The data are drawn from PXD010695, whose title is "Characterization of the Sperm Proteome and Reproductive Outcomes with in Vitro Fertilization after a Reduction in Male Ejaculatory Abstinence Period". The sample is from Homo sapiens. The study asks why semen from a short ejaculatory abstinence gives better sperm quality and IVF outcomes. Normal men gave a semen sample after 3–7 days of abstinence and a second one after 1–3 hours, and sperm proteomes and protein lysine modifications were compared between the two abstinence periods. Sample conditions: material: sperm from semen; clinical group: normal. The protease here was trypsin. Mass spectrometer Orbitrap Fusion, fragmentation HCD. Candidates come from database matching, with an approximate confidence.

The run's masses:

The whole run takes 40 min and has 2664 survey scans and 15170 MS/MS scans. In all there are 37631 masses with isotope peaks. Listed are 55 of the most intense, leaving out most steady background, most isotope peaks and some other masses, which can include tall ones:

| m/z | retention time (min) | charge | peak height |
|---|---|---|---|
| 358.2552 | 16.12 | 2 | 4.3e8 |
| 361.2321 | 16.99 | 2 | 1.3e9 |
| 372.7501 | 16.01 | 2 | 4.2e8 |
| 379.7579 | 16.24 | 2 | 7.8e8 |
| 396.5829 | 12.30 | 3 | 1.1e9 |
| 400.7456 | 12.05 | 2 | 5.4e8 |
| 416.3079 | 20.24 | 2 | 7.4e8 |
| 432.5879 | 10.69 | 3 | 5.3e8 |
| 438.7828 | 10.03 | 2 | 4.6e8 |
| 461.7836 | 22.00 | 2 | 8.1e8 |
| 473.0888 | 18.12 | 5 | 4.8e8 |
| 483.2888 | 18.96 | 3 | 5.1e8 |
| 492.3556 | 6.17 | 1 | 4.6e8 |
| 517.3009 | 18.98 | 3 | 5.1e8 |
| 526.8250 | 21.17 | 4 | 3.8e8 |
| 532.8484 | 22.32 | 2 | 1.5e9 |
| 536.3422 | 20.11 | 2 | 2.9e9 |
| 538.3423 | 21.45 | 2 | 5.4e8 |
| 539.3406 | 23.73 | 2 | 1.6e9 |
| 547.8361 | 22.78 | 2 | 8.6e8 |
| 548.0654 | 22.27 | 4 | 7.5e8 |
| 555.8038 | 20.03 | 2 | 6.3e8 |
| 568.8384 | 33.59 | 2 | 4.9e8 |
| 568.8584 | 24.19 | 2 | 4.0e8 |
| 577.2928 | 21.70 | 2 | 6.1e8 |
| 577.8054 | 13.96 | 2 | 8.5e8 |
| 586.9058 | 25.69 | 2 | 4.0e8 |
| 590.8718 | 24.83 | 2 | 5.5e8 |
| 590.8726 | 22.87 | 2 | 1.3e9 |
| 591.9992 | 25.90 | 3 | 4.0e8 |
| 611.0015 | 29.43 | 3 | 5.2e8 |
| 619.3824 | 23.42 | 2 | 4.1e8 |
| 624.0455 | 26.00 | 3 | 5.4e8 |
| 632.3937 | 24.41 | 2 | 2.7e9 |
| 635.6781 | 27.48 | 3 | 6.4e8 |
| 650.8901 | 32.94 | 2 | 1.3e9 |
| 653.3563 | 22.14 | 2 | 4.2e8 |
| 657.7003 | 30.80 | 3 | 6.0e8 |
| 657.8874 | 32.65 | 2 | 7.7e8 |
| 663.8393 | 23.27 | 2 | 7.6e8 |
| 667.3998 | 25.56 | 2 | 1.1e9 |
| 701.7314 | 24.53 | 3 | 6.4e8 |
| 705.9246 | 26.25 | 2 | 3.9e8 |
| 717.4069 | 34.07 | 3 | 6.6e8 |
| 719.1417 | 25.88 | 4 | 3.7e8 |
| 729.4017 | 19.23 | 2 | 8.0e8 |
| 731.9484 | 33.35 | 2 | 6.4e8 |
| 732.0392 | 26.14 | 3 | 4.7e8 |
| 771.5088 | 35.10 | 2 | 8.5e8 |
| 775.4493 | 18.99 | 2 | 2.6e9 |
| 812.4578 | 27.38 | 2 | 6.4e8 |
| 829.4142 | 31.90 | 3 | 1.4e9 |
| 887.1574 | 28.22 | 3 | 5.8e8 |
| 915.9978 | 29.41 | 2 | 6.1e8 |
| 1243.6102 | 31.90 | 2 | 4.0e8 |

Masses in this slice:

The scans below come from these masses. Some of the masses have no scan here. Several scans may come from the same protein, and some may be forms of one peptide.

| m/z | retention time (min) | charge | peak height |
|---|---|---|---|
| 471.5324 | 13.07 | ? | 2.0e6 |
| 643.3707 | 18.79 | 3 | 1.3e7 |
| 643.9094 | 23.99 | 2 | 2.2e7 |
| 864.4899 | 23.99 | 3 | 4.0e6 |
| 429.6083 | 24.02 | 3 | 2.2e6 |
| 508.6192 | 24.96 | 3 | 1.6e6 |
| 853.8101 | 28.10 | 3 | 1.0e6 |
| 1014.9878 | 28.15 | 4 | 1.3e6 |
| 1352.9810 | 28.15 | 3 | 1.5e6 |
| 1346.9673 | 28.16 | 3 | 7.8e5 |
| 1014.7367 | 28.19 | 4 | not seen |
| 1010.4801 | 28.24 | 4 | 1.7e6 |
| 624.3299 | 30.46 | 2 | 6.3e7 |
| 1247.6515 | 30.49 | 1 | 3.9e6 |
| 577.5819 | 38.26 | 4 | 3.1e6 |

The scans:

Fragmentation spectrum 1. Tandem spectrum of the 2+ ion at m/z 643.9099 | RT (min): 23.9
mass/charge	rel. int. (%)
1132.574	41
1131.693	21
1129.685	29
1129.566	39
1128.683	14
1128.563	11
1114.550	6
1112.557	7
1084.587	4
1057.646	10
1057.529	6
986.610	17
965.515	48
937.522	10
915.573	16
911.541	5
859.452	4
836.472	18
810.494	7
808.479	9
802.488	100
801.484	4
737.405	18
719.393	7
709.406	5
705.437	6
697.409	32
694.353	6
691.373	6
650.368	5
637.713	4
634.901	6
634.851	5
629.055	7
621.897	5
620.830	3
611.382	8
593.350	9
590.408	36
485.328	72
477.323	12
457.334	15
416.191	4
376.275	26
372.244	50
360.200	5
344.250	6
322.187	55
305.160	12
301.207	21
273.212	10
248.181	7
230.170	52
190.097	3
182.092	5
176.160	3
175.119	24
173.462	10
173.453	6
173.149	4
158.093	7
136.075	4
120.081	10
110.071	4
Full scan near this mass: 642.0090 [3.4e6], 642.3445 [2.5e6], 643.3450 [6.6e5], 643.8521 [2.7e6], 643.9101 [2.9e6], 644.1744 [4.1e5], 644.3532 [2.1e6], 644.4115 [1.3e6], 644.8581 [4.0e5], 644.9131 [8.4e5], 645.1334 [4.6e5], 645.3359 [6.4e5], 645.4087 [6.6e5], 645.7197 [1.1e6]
Ranking: {"(+229.16)-AALPDLTK(+229.16)": "secure, 99%"}
From: DnaJ homolog subfamily C member 3 (DNAJC3, Q13217)
Peak annotations:
802.488 y(5)
485.328 b(3)
230.170 tag ion
372.244 b(2)
590.408 y(3)
697.409 b(5)
376.275 y(1)
301.207 b(1)
986.610 y(7)
915.573 y(6)
457.334 a(3)
477.323 y(2)
273.212 a(1)
810.494 b(6)
344.250 a(2)
705.437 y(4)
634.901 precursor-H2O 2+
911.541 b(7)

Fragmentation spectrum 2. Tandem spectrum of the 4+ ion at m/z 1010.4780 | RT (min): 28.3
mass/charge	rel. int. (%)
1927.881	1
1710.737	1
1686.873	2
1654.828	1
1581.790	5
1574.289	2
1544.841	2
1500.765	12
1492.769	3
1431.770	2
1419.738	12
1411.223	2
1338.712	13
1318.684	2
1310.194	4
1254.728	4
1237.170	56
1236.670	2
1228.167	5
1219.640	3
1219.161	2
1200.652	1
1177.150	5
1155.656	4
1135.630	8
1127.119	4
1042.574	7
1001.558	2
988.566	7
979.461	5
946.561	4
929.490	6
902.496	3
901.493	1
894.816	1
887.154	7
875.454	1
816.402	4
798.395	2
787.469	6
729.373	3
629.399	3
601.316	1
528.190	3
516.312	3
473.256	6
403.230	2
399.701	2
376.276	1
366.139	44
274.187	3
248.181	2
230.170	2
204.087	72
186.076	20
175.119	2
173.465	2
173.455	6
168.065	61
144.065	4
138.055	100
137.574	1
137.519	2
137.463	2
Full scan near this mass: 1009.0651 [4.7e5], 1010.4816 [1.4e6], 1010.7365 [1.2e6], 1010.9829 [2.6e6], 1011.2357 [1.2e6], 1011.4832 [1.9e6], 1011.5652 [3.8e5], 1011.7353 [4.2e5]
Ranking: {"(+229.16)-QDQQSIILVN(+1768.64)DSAILEVR": "probable, 90%"}
From: Sperm acrosome membrane-associated protein 1 (SPACA1, Q9HBV2)
Peak annotations:
138.055 oxonium HexNAc fragment
204.087 oxonium HexNAc
168.065 oxonium HexNAc-2H2O
1237.170 Y1 2+
366.139 oxonium HexHexNAc
186.076 oxonium HexNAc-H2O
1338.712 Y2 2+
1500.765 Y4 2+
1419.738 Y3 2+
1135.630 Y0 2+
1042.574 b(7)
473.256 b(2)
787.469 y(7)
929.490 b(6)
1581.790 Y5 2+
1310.194 Y1+Fuc 2+
144.065 oxonium HexNAc fragment
816.402 b(5)
1155.656 b(8)
1254.728 b(9)
274.187 y(2)
528.190 oxonium Hex2HexNAc
516.312 y(4)
629.399 y(5)
729.373 b(4)
902.496 y(8)
230.170 tag ion
175.119 y(1)
403.230 y(3)
798.395 b(5)-H2O
901.493 a(6)
601.316 b(3)

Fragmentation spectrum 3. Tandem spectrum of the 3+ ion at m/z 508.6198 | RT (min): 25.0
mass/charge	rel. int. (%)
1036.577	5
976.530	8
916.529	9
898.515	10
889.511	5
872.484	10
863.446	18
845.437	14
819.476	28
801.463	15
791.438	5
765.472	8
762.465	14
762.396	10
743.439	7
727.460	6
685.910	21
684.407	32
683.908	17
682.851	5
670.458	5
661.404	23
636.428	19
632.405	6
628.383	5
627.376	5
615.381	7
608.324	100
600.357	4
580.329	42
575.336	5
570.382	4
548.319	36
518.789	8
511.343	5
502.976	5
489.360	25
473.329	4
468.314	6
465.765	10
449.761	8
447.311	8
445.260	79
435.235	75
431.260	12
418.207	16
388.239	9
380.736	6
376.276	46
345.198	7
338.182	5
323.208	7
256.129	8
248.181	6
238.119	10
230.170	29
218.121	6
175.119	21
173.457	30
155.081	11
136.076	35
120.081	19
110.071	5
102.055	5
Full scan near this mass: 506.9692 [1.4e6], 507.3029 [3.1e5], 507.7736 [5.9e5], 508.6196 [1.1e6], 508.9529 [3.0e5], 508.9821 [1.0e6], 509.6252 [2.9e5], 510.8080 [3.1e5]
Ranking: {"(+229.16)-SAGYPGTLIPYR": "secure, 99%"}
From: Dehydrogenase/reductase SDR family member 11 (DHRS11, Q6UWP2)
Peak annotations:
608.324 b(4)
445.260 b(3)
435.235 y(3)
580.329 a(4)
548.319 y(4)
136.076 immonium Y
230.170 tag ion
819.476 y(7)
661.404 y(5)
175.119 y(1)
863.446 b(7)
418.207 y(3)-NH3
801.463 y(7)-H2O
845.437 b(7)-H2O
155.081 internal PG
762.396 b(6)
238.119 internal PGT-H2O
898.515 y(8)-H2O
388.239 b(2)
916.529 y(8)
976.530 b(8)
256.129 internal PGT
449.761 y(8)-H2O 2+
218.121 y(3) 2+
338.182 y(2)
Probably mixed in: (+229.16)-RVFQEFIK(+229.16) (3+, m/z 508.98): y(1) 376.276, y(2) 489.360, b(3) 632.405, y(3) 636.428, y(4) 765.472, b(5) 889.511, b(6) 1036.577

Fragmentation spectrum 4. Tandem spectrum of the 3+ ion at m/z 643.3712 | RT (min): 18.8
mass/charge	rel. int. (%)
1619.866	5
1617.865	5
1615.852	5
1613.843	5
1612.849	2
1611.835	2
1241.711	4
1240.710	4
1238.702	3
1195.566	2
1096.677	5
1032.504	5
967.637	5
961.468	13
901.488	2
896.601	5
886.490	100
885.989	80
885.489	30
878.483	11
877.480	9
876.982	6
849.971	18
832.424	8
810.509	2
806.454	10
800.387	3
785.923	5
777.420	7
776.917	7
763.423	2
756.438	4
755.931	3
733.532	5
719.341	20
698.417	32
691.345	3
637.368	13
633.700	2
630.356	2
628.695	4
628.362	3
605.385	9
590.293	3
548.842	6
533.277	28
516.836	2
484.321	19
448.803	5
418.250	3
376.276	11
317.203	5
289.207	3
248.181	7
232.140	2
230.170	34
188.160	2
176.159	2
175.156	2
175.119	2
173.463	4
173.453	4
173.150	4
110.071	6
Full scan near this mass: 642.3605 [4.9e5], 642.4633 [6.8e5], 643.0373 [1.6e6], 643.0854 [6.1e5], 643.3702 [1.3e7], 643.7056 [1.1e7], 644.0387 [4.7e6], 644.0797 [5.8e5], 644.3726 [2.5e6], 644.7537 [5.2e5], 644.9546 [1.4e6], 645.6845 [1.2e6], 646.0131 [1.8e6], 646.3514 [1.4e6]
Ranking: {"(+229.16)-STDGEIEAYK(+229.16)K(+229.16)": "secure, 99%"}
From: Coiled-coil domain-containing protein 40 (CCDC40, Q4G0X9)
Peak annotations:
230.170 tag ion
698.417 y(8) 2+
533.277 b(3)
719.341 b(5)
484.321 y(4) 2+
637.368 precursor-H2O 3+
961.468 b(7)
376.276 y(1)
806.454 y(10) 2+
605.385 y(6) 2+
832.424 b(6)
777.420 b(10) 2+ isotope
776.917 b(10) 2+
548.842 y(5) 2+
1096.677 y(5)
317.203 b(1)
733.532 y(2)
967.637 y(4)
1032.504 b(8)
448.803 y(3) 2+
896.601 y(3)
756.438 y(9) 2+ isotope
755.931 y(9) 2+
691.345 a(5)
590.293 b(4)
289.207 a(1)
418.250 b(2)
1195.566 b(9)

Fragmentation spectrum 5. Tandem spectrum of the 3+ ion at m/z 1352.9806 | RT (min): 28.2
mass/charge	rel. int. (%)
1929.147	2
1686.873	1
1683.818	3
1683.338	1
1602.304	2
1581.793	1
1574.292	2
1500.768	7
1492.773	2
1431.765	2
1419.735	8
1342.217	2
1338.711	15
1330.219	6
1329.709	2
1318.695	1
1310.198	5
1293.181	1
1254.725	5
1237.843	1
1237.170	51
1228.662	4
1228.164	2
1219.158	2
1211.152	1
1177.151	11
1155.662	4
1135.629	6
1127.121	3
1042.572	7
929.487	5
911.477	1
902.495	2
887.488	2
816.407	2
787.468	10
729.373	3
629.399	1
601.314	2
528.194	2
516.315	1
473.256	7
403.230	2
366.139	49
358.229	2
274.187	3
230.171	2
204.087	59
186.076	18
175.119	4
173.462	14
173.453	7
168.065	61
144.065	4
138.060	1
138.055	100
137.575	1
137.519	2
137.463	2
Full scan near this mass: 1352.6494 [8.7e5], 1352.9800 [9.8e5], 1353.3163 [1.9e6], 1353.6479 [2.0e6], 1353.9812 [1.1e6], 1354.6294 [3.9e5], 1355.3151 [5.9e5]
Ranking: {"(+229.16)-QDQQSIILVNDSAILEVR plus an N-glycan near 1785 Da; its composition is open, taking the precursor as the M+2 isotope peak": "probable, 90%"}
From: Sperm acrosome membrane-associated protein 1 (SPACA1, Q9HBV2)
Peak annotations:
138.055 oxonium HexNAc fragment
168.065 oxonium HexNAc-2H2O
204.087 oxonium HexNAc
1237.170 Y1 2+
366.139 oxonium HexHexNAc
186.076 oxonium HexNAc-H2O
1338.711 Y2 2+
787.468 y(7)
1419.735 Y3 2+
1042.572 b(7)
473.256 b(2)
1500.768 Y4 2+
1135.629 Y0 2+
929.487 b(6)
1254.725 b(9)
144.065 oxonium HexNAc fragment
1155.662 b(8)
175.119 y(1)
274.187 y(2)
729.373 b(4)
816.407 b(5)
358.229 b(1)
528.194 oxonium Hex2HexNAc
601.314 b(3)
230.171 tag ion
902.495 y(8)
403.230 y(3)
516.315 y(4)
1581.793 Y5 2+
629.399 y(5)
911.477 b(6)-H2O

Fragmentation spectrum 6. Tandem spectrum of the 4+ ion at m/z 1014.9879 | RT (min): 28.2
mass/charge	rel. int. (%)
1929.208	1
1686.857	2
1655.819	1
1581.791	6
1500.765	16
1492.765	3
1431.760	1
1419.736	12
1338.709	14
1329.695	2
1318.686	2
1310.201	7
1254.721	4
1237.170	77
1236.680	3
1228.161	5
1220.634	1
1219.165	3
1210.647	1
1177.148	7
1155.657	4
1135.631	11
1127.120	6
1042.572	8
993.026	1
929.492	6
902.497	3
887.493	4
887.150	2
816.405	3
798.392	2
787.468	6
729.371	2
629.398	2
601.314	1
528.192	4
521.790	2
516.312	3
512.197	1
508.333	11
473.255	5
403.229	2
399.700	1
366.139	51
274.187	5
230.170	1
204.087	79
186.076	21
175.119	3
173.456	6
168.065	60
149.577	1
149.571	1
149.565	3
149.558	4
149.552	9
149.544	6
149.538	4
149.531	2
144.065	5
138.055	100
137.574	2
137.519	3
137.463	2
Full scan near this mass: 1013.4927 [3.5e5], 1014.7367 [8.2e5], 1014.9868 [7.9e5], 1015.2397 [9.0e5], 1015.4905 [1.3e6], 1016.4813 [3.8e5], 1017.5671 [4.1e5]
Ranking: {"(+229.16)-QDQQSIILVNDSAILEVR, glycosylated (about 1785 Da of glycan, composition uncertain), taking the precursor as the M+2 isotope peak": "probable, 90%"}
From: Sperm acrosome membrane-associated protein 1 (SPACA1, Q9HBV2)
Peak annotations:
138.055 oxonium HexNAc fragment
204.087 oxonium HexNAc
1237.170 Y1 2+
168.065 oxonium HexNAc-2H2O
366.139 oxonium HexHexNAc
186.076 oxonium HexNAc-H2O
1500.765 Y4 2+
1338.709 Y2 2+
1419.736 Y3 2+
1135.631 Y0 2+
1042.572 b(7)
787.468 y(7)
1581.791 Y5 2+
929.492 b(6)
144.065 oxonium HexNAc fragment
473.255 b(2)
274.187 y(2)
1254.721 b(9)
528.192 oxonium Hex2HexNAc
1155.657 b(8)
816.405 b(5)
516.312 y(4)
175.119 y(1)
902.497 y(8)
729.371 b(4)
629.398 y(5)
798.392 b(5)-H2O
403.229 y(3)
601.314 b(3)
230.170 tag ion

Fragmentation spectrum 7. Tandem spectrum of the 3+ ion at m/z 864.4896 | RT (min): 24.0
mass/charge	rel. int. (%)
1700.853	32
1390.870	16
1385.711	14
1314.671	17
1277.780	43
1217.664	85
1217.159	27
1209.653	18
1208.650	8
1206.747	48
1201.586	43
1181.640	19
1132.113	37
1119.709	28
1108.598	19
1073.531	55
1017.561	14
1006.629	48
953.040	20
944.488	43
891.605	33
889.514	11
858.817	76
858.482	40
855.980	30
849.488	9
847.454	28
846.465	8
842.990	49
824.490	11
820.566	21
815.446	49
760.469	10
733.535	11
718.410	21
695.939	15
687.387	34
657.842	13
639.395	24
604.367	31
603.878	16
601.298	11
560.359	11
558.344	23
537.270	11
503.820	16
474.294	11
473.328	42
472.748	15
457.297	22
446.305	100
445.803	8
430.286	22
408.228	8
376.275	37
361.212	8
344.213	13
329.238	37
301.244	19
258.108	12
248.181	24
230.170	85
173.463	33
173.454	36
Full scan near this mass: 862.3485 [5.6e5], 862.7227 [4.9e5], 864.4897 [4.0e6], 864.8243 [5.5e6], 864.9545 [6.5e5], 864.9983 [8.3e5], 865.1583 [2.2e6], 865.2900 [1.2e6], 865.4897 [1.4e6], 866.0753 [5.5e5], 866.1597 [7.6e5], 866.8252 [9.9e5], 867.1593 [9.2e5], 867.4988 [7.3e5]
Ranking: {"(+229.16)-VTQEQEEQLASLDASK(+229.16)K(+229.16)": "secure, 99%"}
From: Coiled-coil domain-containing protein 40 (CCDC40, Q4G0X9)
Peak annotations:
446.305 y(4) 2+
230.170 tag ion
858.817 precursor-NH3 3+
1073.531 b(7)
815.446 b(5)
1206.747 y(7)
1006.629 y(5)
1277.780 y(8)
944.488 b(6)
1201.586 b(8)
858.482 precursor-H2O 3+
376.275 y(1)
329.238 b(1)
1132.113 y(16) 2+
687.387 b(4)
891.605 y(4)
1700.853 b(13)
1119.709 y(6)
639.395 y(8) 2+
558.344 b(3)
430.286 b(2)
820.566 y(3)
953.040 y(13) 2+
1108.598 b(16) 2+
301.244 a(1)
1314.671 b(9)
1390.870 y(9)
603.878 y(7) 2+
503.820 y(5) 2+
695.939 y(9) 2+
1017.561 y(14) 2+
1385.711 b(10)
258.108 internal QE
560.359 y(6) 2+
824.490 y(11) 2+
733.535 y(2)

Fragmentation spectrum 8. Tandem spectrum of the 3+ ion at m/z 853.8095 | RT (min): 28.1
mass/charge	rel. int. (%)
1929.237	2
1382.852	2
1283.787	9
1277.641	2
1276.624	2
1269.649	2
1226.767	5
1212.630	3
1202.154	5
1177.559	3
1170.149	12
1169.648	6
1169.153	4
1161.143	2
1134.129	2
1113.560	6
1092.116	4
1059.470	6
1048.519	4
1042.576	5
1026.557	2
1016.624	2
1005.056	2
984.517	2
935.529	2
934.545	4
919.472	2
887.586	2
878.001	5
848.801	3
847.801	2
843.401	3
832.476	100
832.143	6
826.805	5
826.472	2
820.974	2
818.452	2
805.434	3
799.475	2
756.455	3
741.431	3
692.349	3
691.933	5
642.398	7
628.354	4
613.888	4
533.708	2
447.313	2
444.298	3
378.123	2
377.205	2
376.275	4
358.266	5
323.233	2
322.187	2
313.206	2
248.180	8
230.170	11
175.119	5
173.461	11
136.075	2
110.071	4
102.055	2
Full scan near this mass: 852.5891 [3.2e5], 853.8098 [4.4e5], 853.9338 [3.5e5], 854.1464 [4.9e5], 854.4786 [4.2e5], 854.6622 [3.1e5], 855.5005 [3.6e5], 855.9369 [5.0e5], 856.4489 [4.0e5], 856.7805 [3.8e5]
Ranking: {"(+229.16)-M(+15.99)VSELGGEEVGPLELEIK(+229.16)R": "secure, 99%"}
From: Coiled-coil domain-containing protein 40 (CCDC40, Q4G0X9)
Peak annotations:
832.476 precursor-CH4SO 3+
230.170 tag ion
1283.787 y(9)
642.398 y(9) 2+
1113.560 b(9)-CH4SO
691.933 y(10) 2+
1226.767 y(8)
175.119 y(1)
878.001 y(14) 2+
1042.576 y(17) 2+
1092.116 y(18) 2+
934.545 y(15) 2+
1048.519 b(8)
628.354 b(4)-CH4SO
613.888 y(8) 2+
805.434 b(5)
1177.559 b(9)
741.431 b(5)-CH4SO
756.455 y(11) 2+
1212.630 b(10)-CH4SO
692.349 b(4)
444.298 y(5) 2+
919.472 b(7)
984.517 b(8)-CH4SO
1269.649 b(11)-CH4SO
887.586 y(5)
1016.624 y(6)
377.205 b(1)
1382.852 y(10)
102.055 immonium E
847.801 precursor-H2O 3+
323.233 y(3) 2+
820.974 y(12) 2+
1276.624 b(10)

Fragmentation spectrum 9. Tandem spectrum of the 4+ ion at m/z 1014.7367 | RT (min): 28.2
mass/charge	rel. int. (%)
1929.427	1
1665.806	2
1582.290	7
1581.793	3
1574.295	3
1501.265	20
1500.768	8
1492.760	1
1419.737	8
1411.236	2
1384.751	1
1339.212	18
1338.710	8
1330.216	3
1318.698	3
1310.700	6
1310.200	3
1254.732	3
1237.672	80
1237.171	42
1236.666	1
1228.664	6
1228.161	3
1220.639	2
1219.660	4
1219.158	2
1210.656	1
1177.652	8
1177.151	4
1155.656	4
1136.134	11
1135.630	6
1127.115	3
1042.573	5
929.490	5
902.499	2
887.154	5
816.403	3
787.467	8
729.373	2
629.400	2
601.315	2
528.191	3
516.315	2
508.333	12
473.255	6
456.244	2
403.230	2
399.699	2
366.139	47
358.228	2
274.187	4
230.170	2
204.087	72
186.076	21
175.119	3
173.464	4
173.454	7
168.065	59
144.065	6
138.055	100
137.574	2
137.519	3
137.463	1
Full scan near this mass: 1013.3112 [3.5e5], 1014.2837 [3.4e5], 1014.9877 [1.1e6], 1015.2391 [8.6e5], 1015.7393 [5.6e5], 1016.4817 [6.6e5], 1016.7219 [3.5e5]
Ranking: {"(+229.16)-QDQQSIILVNDSAILEVR, glycosylated (about 1785 Da of glycan, composition uncertain), taking the precursor as the M+1 isotope peak": "probable, 90%"}
From: Sperm acrosome membrane-associated protein 1 (SPACA1, Q9HBV2)
Peak annotations:
138.055 oxonium HexNAc fragment
1237.672 Y1 2+ isotope
204.087 oxonium HexNAc
168.065 oxonium HexNAc-2H2O
366.139 oxonium HexHexNAc
1237.171 Y1 2+
186.076 oxonium HexNAc-H2O
1501.265 Y4 2+ isotope
1339.212 Y2 2+ isotope
1136.134 Y0 2+ isotope
1500.768 Y4 2+
1419.737 Y3 2+
787.467 y(7)
1338.710 Y2 2+
1582.290 Y5 2+ isotope
1135.630 Y0 2+
144.065 oxonium HexNAc fragment
473.255 b(2)
1042.573 b(7)
929.490 b(6)
1155.656 b(8)
274.187 y(2)
528.191 oxonium Hex2HexNAc
175.119 y(1)
1254.732 b(9)
816.403 b(5)
1581.793 Y5 2+
902.499 y(8)
729.373 b(4)
516.315 y(4)
403.230 y(3)
601.315 b(3)
629.400 y(5)
230.170 tag ion
358.228 b(1)

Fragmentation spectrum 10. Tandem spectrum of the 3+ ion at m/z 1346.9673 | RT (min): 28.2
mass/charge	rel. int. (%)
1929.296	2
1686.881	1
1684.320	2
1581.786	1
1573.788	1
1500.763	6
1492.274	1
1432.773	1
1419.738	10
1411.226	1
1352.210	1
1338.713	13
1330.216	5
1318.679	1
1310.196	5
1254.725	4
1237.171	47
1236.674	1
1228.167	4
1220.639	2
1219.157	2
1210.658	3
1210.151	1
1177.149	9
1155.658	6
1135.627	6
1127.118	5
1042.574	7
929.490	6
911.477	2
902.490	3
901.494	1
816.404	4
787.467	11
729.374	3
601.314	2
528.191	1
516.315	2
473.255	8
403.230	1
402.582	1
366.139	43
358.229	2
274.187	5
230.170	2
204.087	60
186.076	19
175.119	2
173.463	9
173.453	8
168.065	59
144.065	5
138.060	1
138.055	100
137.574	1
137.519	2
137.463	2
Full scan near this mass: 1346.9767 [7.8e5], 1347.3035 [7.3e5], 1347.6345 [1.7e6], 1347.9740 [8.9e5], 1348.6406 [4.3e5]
Ranking: {"(+229.16)-QDQQSIILVN(+1768.64)DSAILEVR": "probable, 90%"}
From: Sperm acrosome membrane-associated protein 1 (SPACA1, Q9HBV2)
Peak annotations:
138.055 oxonium HexNAc fragment
204.087 oxonium HexNAc
168.065 oxonium HexNAc-2H2O
1237.171 Y1 2+
366.139 oxonium HexHexNAc
186.076 oxonium HexNAc-H2O
1338.713 Y2 2+
787.467 y(7)
1419.738 Y3 2+
473.255 b(2)
1042.574 b(7)
929.490 b(6)
1500.763 Y4 2+
1135.627 Y0 2+
1155.658 b(8)
274.187 y(2)
144.065 oxonium HexNAc fragment
1310.196 Y1+Fuc 2+
1254.725 b(9)
816.404 b(5)
729.374 b(4)
902.490 y(8)
230.170 tag ion
175.119 y(1)
601.314 b(3)
516.315 y(4)
911.477 b(6)-H2O
358.229 b(1)
528.191 oxonium Hex2HexNAc
403.230 y(3)
1581.786 Y5 2+
901.494 a(6)

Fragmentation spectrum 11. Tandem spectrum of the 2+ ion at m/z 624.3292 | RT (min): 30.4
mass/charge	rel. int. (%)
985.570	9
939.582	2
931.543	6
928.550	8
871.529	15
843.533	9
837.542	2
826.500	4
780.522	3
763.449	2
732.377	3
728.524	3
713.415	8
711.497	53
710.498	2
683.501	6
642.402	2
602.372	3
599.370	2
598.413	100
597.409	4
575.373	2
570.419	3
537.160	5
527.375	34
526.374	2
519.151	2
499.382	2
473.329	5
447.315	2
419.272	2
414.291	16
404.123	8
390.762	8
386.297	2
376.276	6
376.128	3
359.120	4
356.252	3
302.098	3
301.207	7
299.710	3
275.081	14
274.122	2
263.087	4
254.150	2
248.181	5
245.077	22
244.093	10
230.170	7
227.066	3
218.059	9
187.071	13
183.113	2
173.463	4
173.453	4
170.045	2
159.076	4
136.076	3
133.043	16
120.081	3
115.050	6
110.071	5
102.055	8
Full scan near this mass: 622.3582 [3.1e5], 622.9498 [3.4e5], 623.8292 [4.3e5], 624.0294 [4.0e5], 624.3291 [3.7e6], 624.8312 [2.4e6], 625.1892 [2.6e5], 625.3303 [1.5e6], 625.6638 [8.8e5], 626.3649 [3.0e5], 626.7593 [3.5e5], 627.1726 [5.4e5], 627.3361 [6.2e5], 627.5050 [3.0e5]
Ranking: {"(+229.16)-ALLALC(+57.02)GGED": "secure, 99%"}
From: Annexin A6 (ANXA6, P08133)
Peak annotations:
598.413 b(4)
711.497 b(5)
527.375 b(3)
245.077 y(2)-H2O
414.291 b(2)
133.043 immonium C(cam)
871.529 b(6)
275.081 internal C(+57.02)GG
187.071 internal GE
244.093 internal GGE
985.570 b(8)
843.533 a(6)
218.059 internal C(+57.02)G
102.055 immonium E
404.123 internal C(+57.02)GGE
928.550 b(7)
230.170 tag ion
301.207 b(1)
115.050 internal GG
683.501 a(5)
537.160 y(5)
359.120 y(4)-H2O
263.087 y(2)
159.076 internal GE-CO
302.098 y(3)-H2O
570.419 a(4)
519.151 y(5)-H2O
499.382 a(3)
386.297 a(2)
274.122 internal LC(+57.02)

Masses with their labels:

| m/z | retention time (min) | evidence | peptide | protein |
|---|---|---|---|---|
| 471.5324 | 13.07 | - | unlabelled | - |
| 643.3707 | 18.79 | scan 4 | (+229.16)-STDGEIEAYK(+229.16)K(+229.16) | CCDC40 |
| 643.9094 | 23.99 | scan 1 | (+229.16)-AALPDLTK(+229.16) | DNAJC3 |
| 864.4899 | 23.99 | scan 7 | (+229.16)-VTQEQEEQLASLDASK(+229.16)K(+229.16) | CCDC40 |
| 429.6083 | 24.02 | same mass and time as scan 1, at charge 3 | (+229.16)-AALPDLTK(+229.16) | DNAJC3 |
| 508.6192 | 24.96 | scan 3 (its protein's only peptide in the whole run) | (+229.16)-SAGYPGTLIPYR | DHRS11 (rests on one peptide) |
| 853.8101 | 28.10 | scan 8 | (+229.16)-M(+15.99)VSELGGEEVGPLELEIK(+229.16)R | CCDC40 |
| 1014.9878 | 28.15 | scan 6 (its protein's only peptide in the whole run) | (+229.16)-QDQQSIILVNDSAILEVR plus an N-glycan near 1785 Da; its composition is open, taking the precursor as the M+2 isotope peak | SPACA1 (rests on one peptide) |
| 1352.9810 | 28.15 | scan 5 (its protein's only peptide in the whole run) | (+229.16)-QDQQSIILVNDSAILEVR plus an N-glycan near 1785 Da; its composition is open, taking the precursor as the M+2 isotope peak | SPACA1 (rests on one peptide) |
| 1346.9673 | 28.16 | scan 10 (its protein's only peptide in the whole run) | (+229.16)-QDQQSIILVN(+1768.64)DSAILEVR | SPACA1 (rests on one peptide) |
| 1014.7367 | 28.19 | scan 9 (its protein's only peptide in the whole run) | (+229.16)-QDQQSIILVNDSAILEVR carrying about 1785 Da of N-glycan of unsettled composition, taking the precursor as the M+1 isotope peak | SPACA1 (rests on one peptide) |
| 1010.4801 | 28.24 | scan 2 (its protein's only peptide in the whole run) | (+229.16)-QDQQSIILVN(+1768.64)DSAILEVR | SPACA1 (rests on one peptide) |
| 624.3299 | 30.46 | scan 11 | (+229.16)-ALLALC(+57.02)GGED | ANXA6 |
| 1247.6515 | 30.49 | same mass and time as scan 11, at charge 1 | (+229.16)-ALLALC(+57.02)GGED | ANXA6 |
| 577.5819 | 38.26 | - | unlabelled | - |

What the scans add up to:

- Scans 4, 7 and 8: 3 peptides of Coiled-coil domain-containing protein 40 (CCDC40, Q4G0X9). These scans cover residues 529-539, 740-758 and 787-803 of its 1142 residues.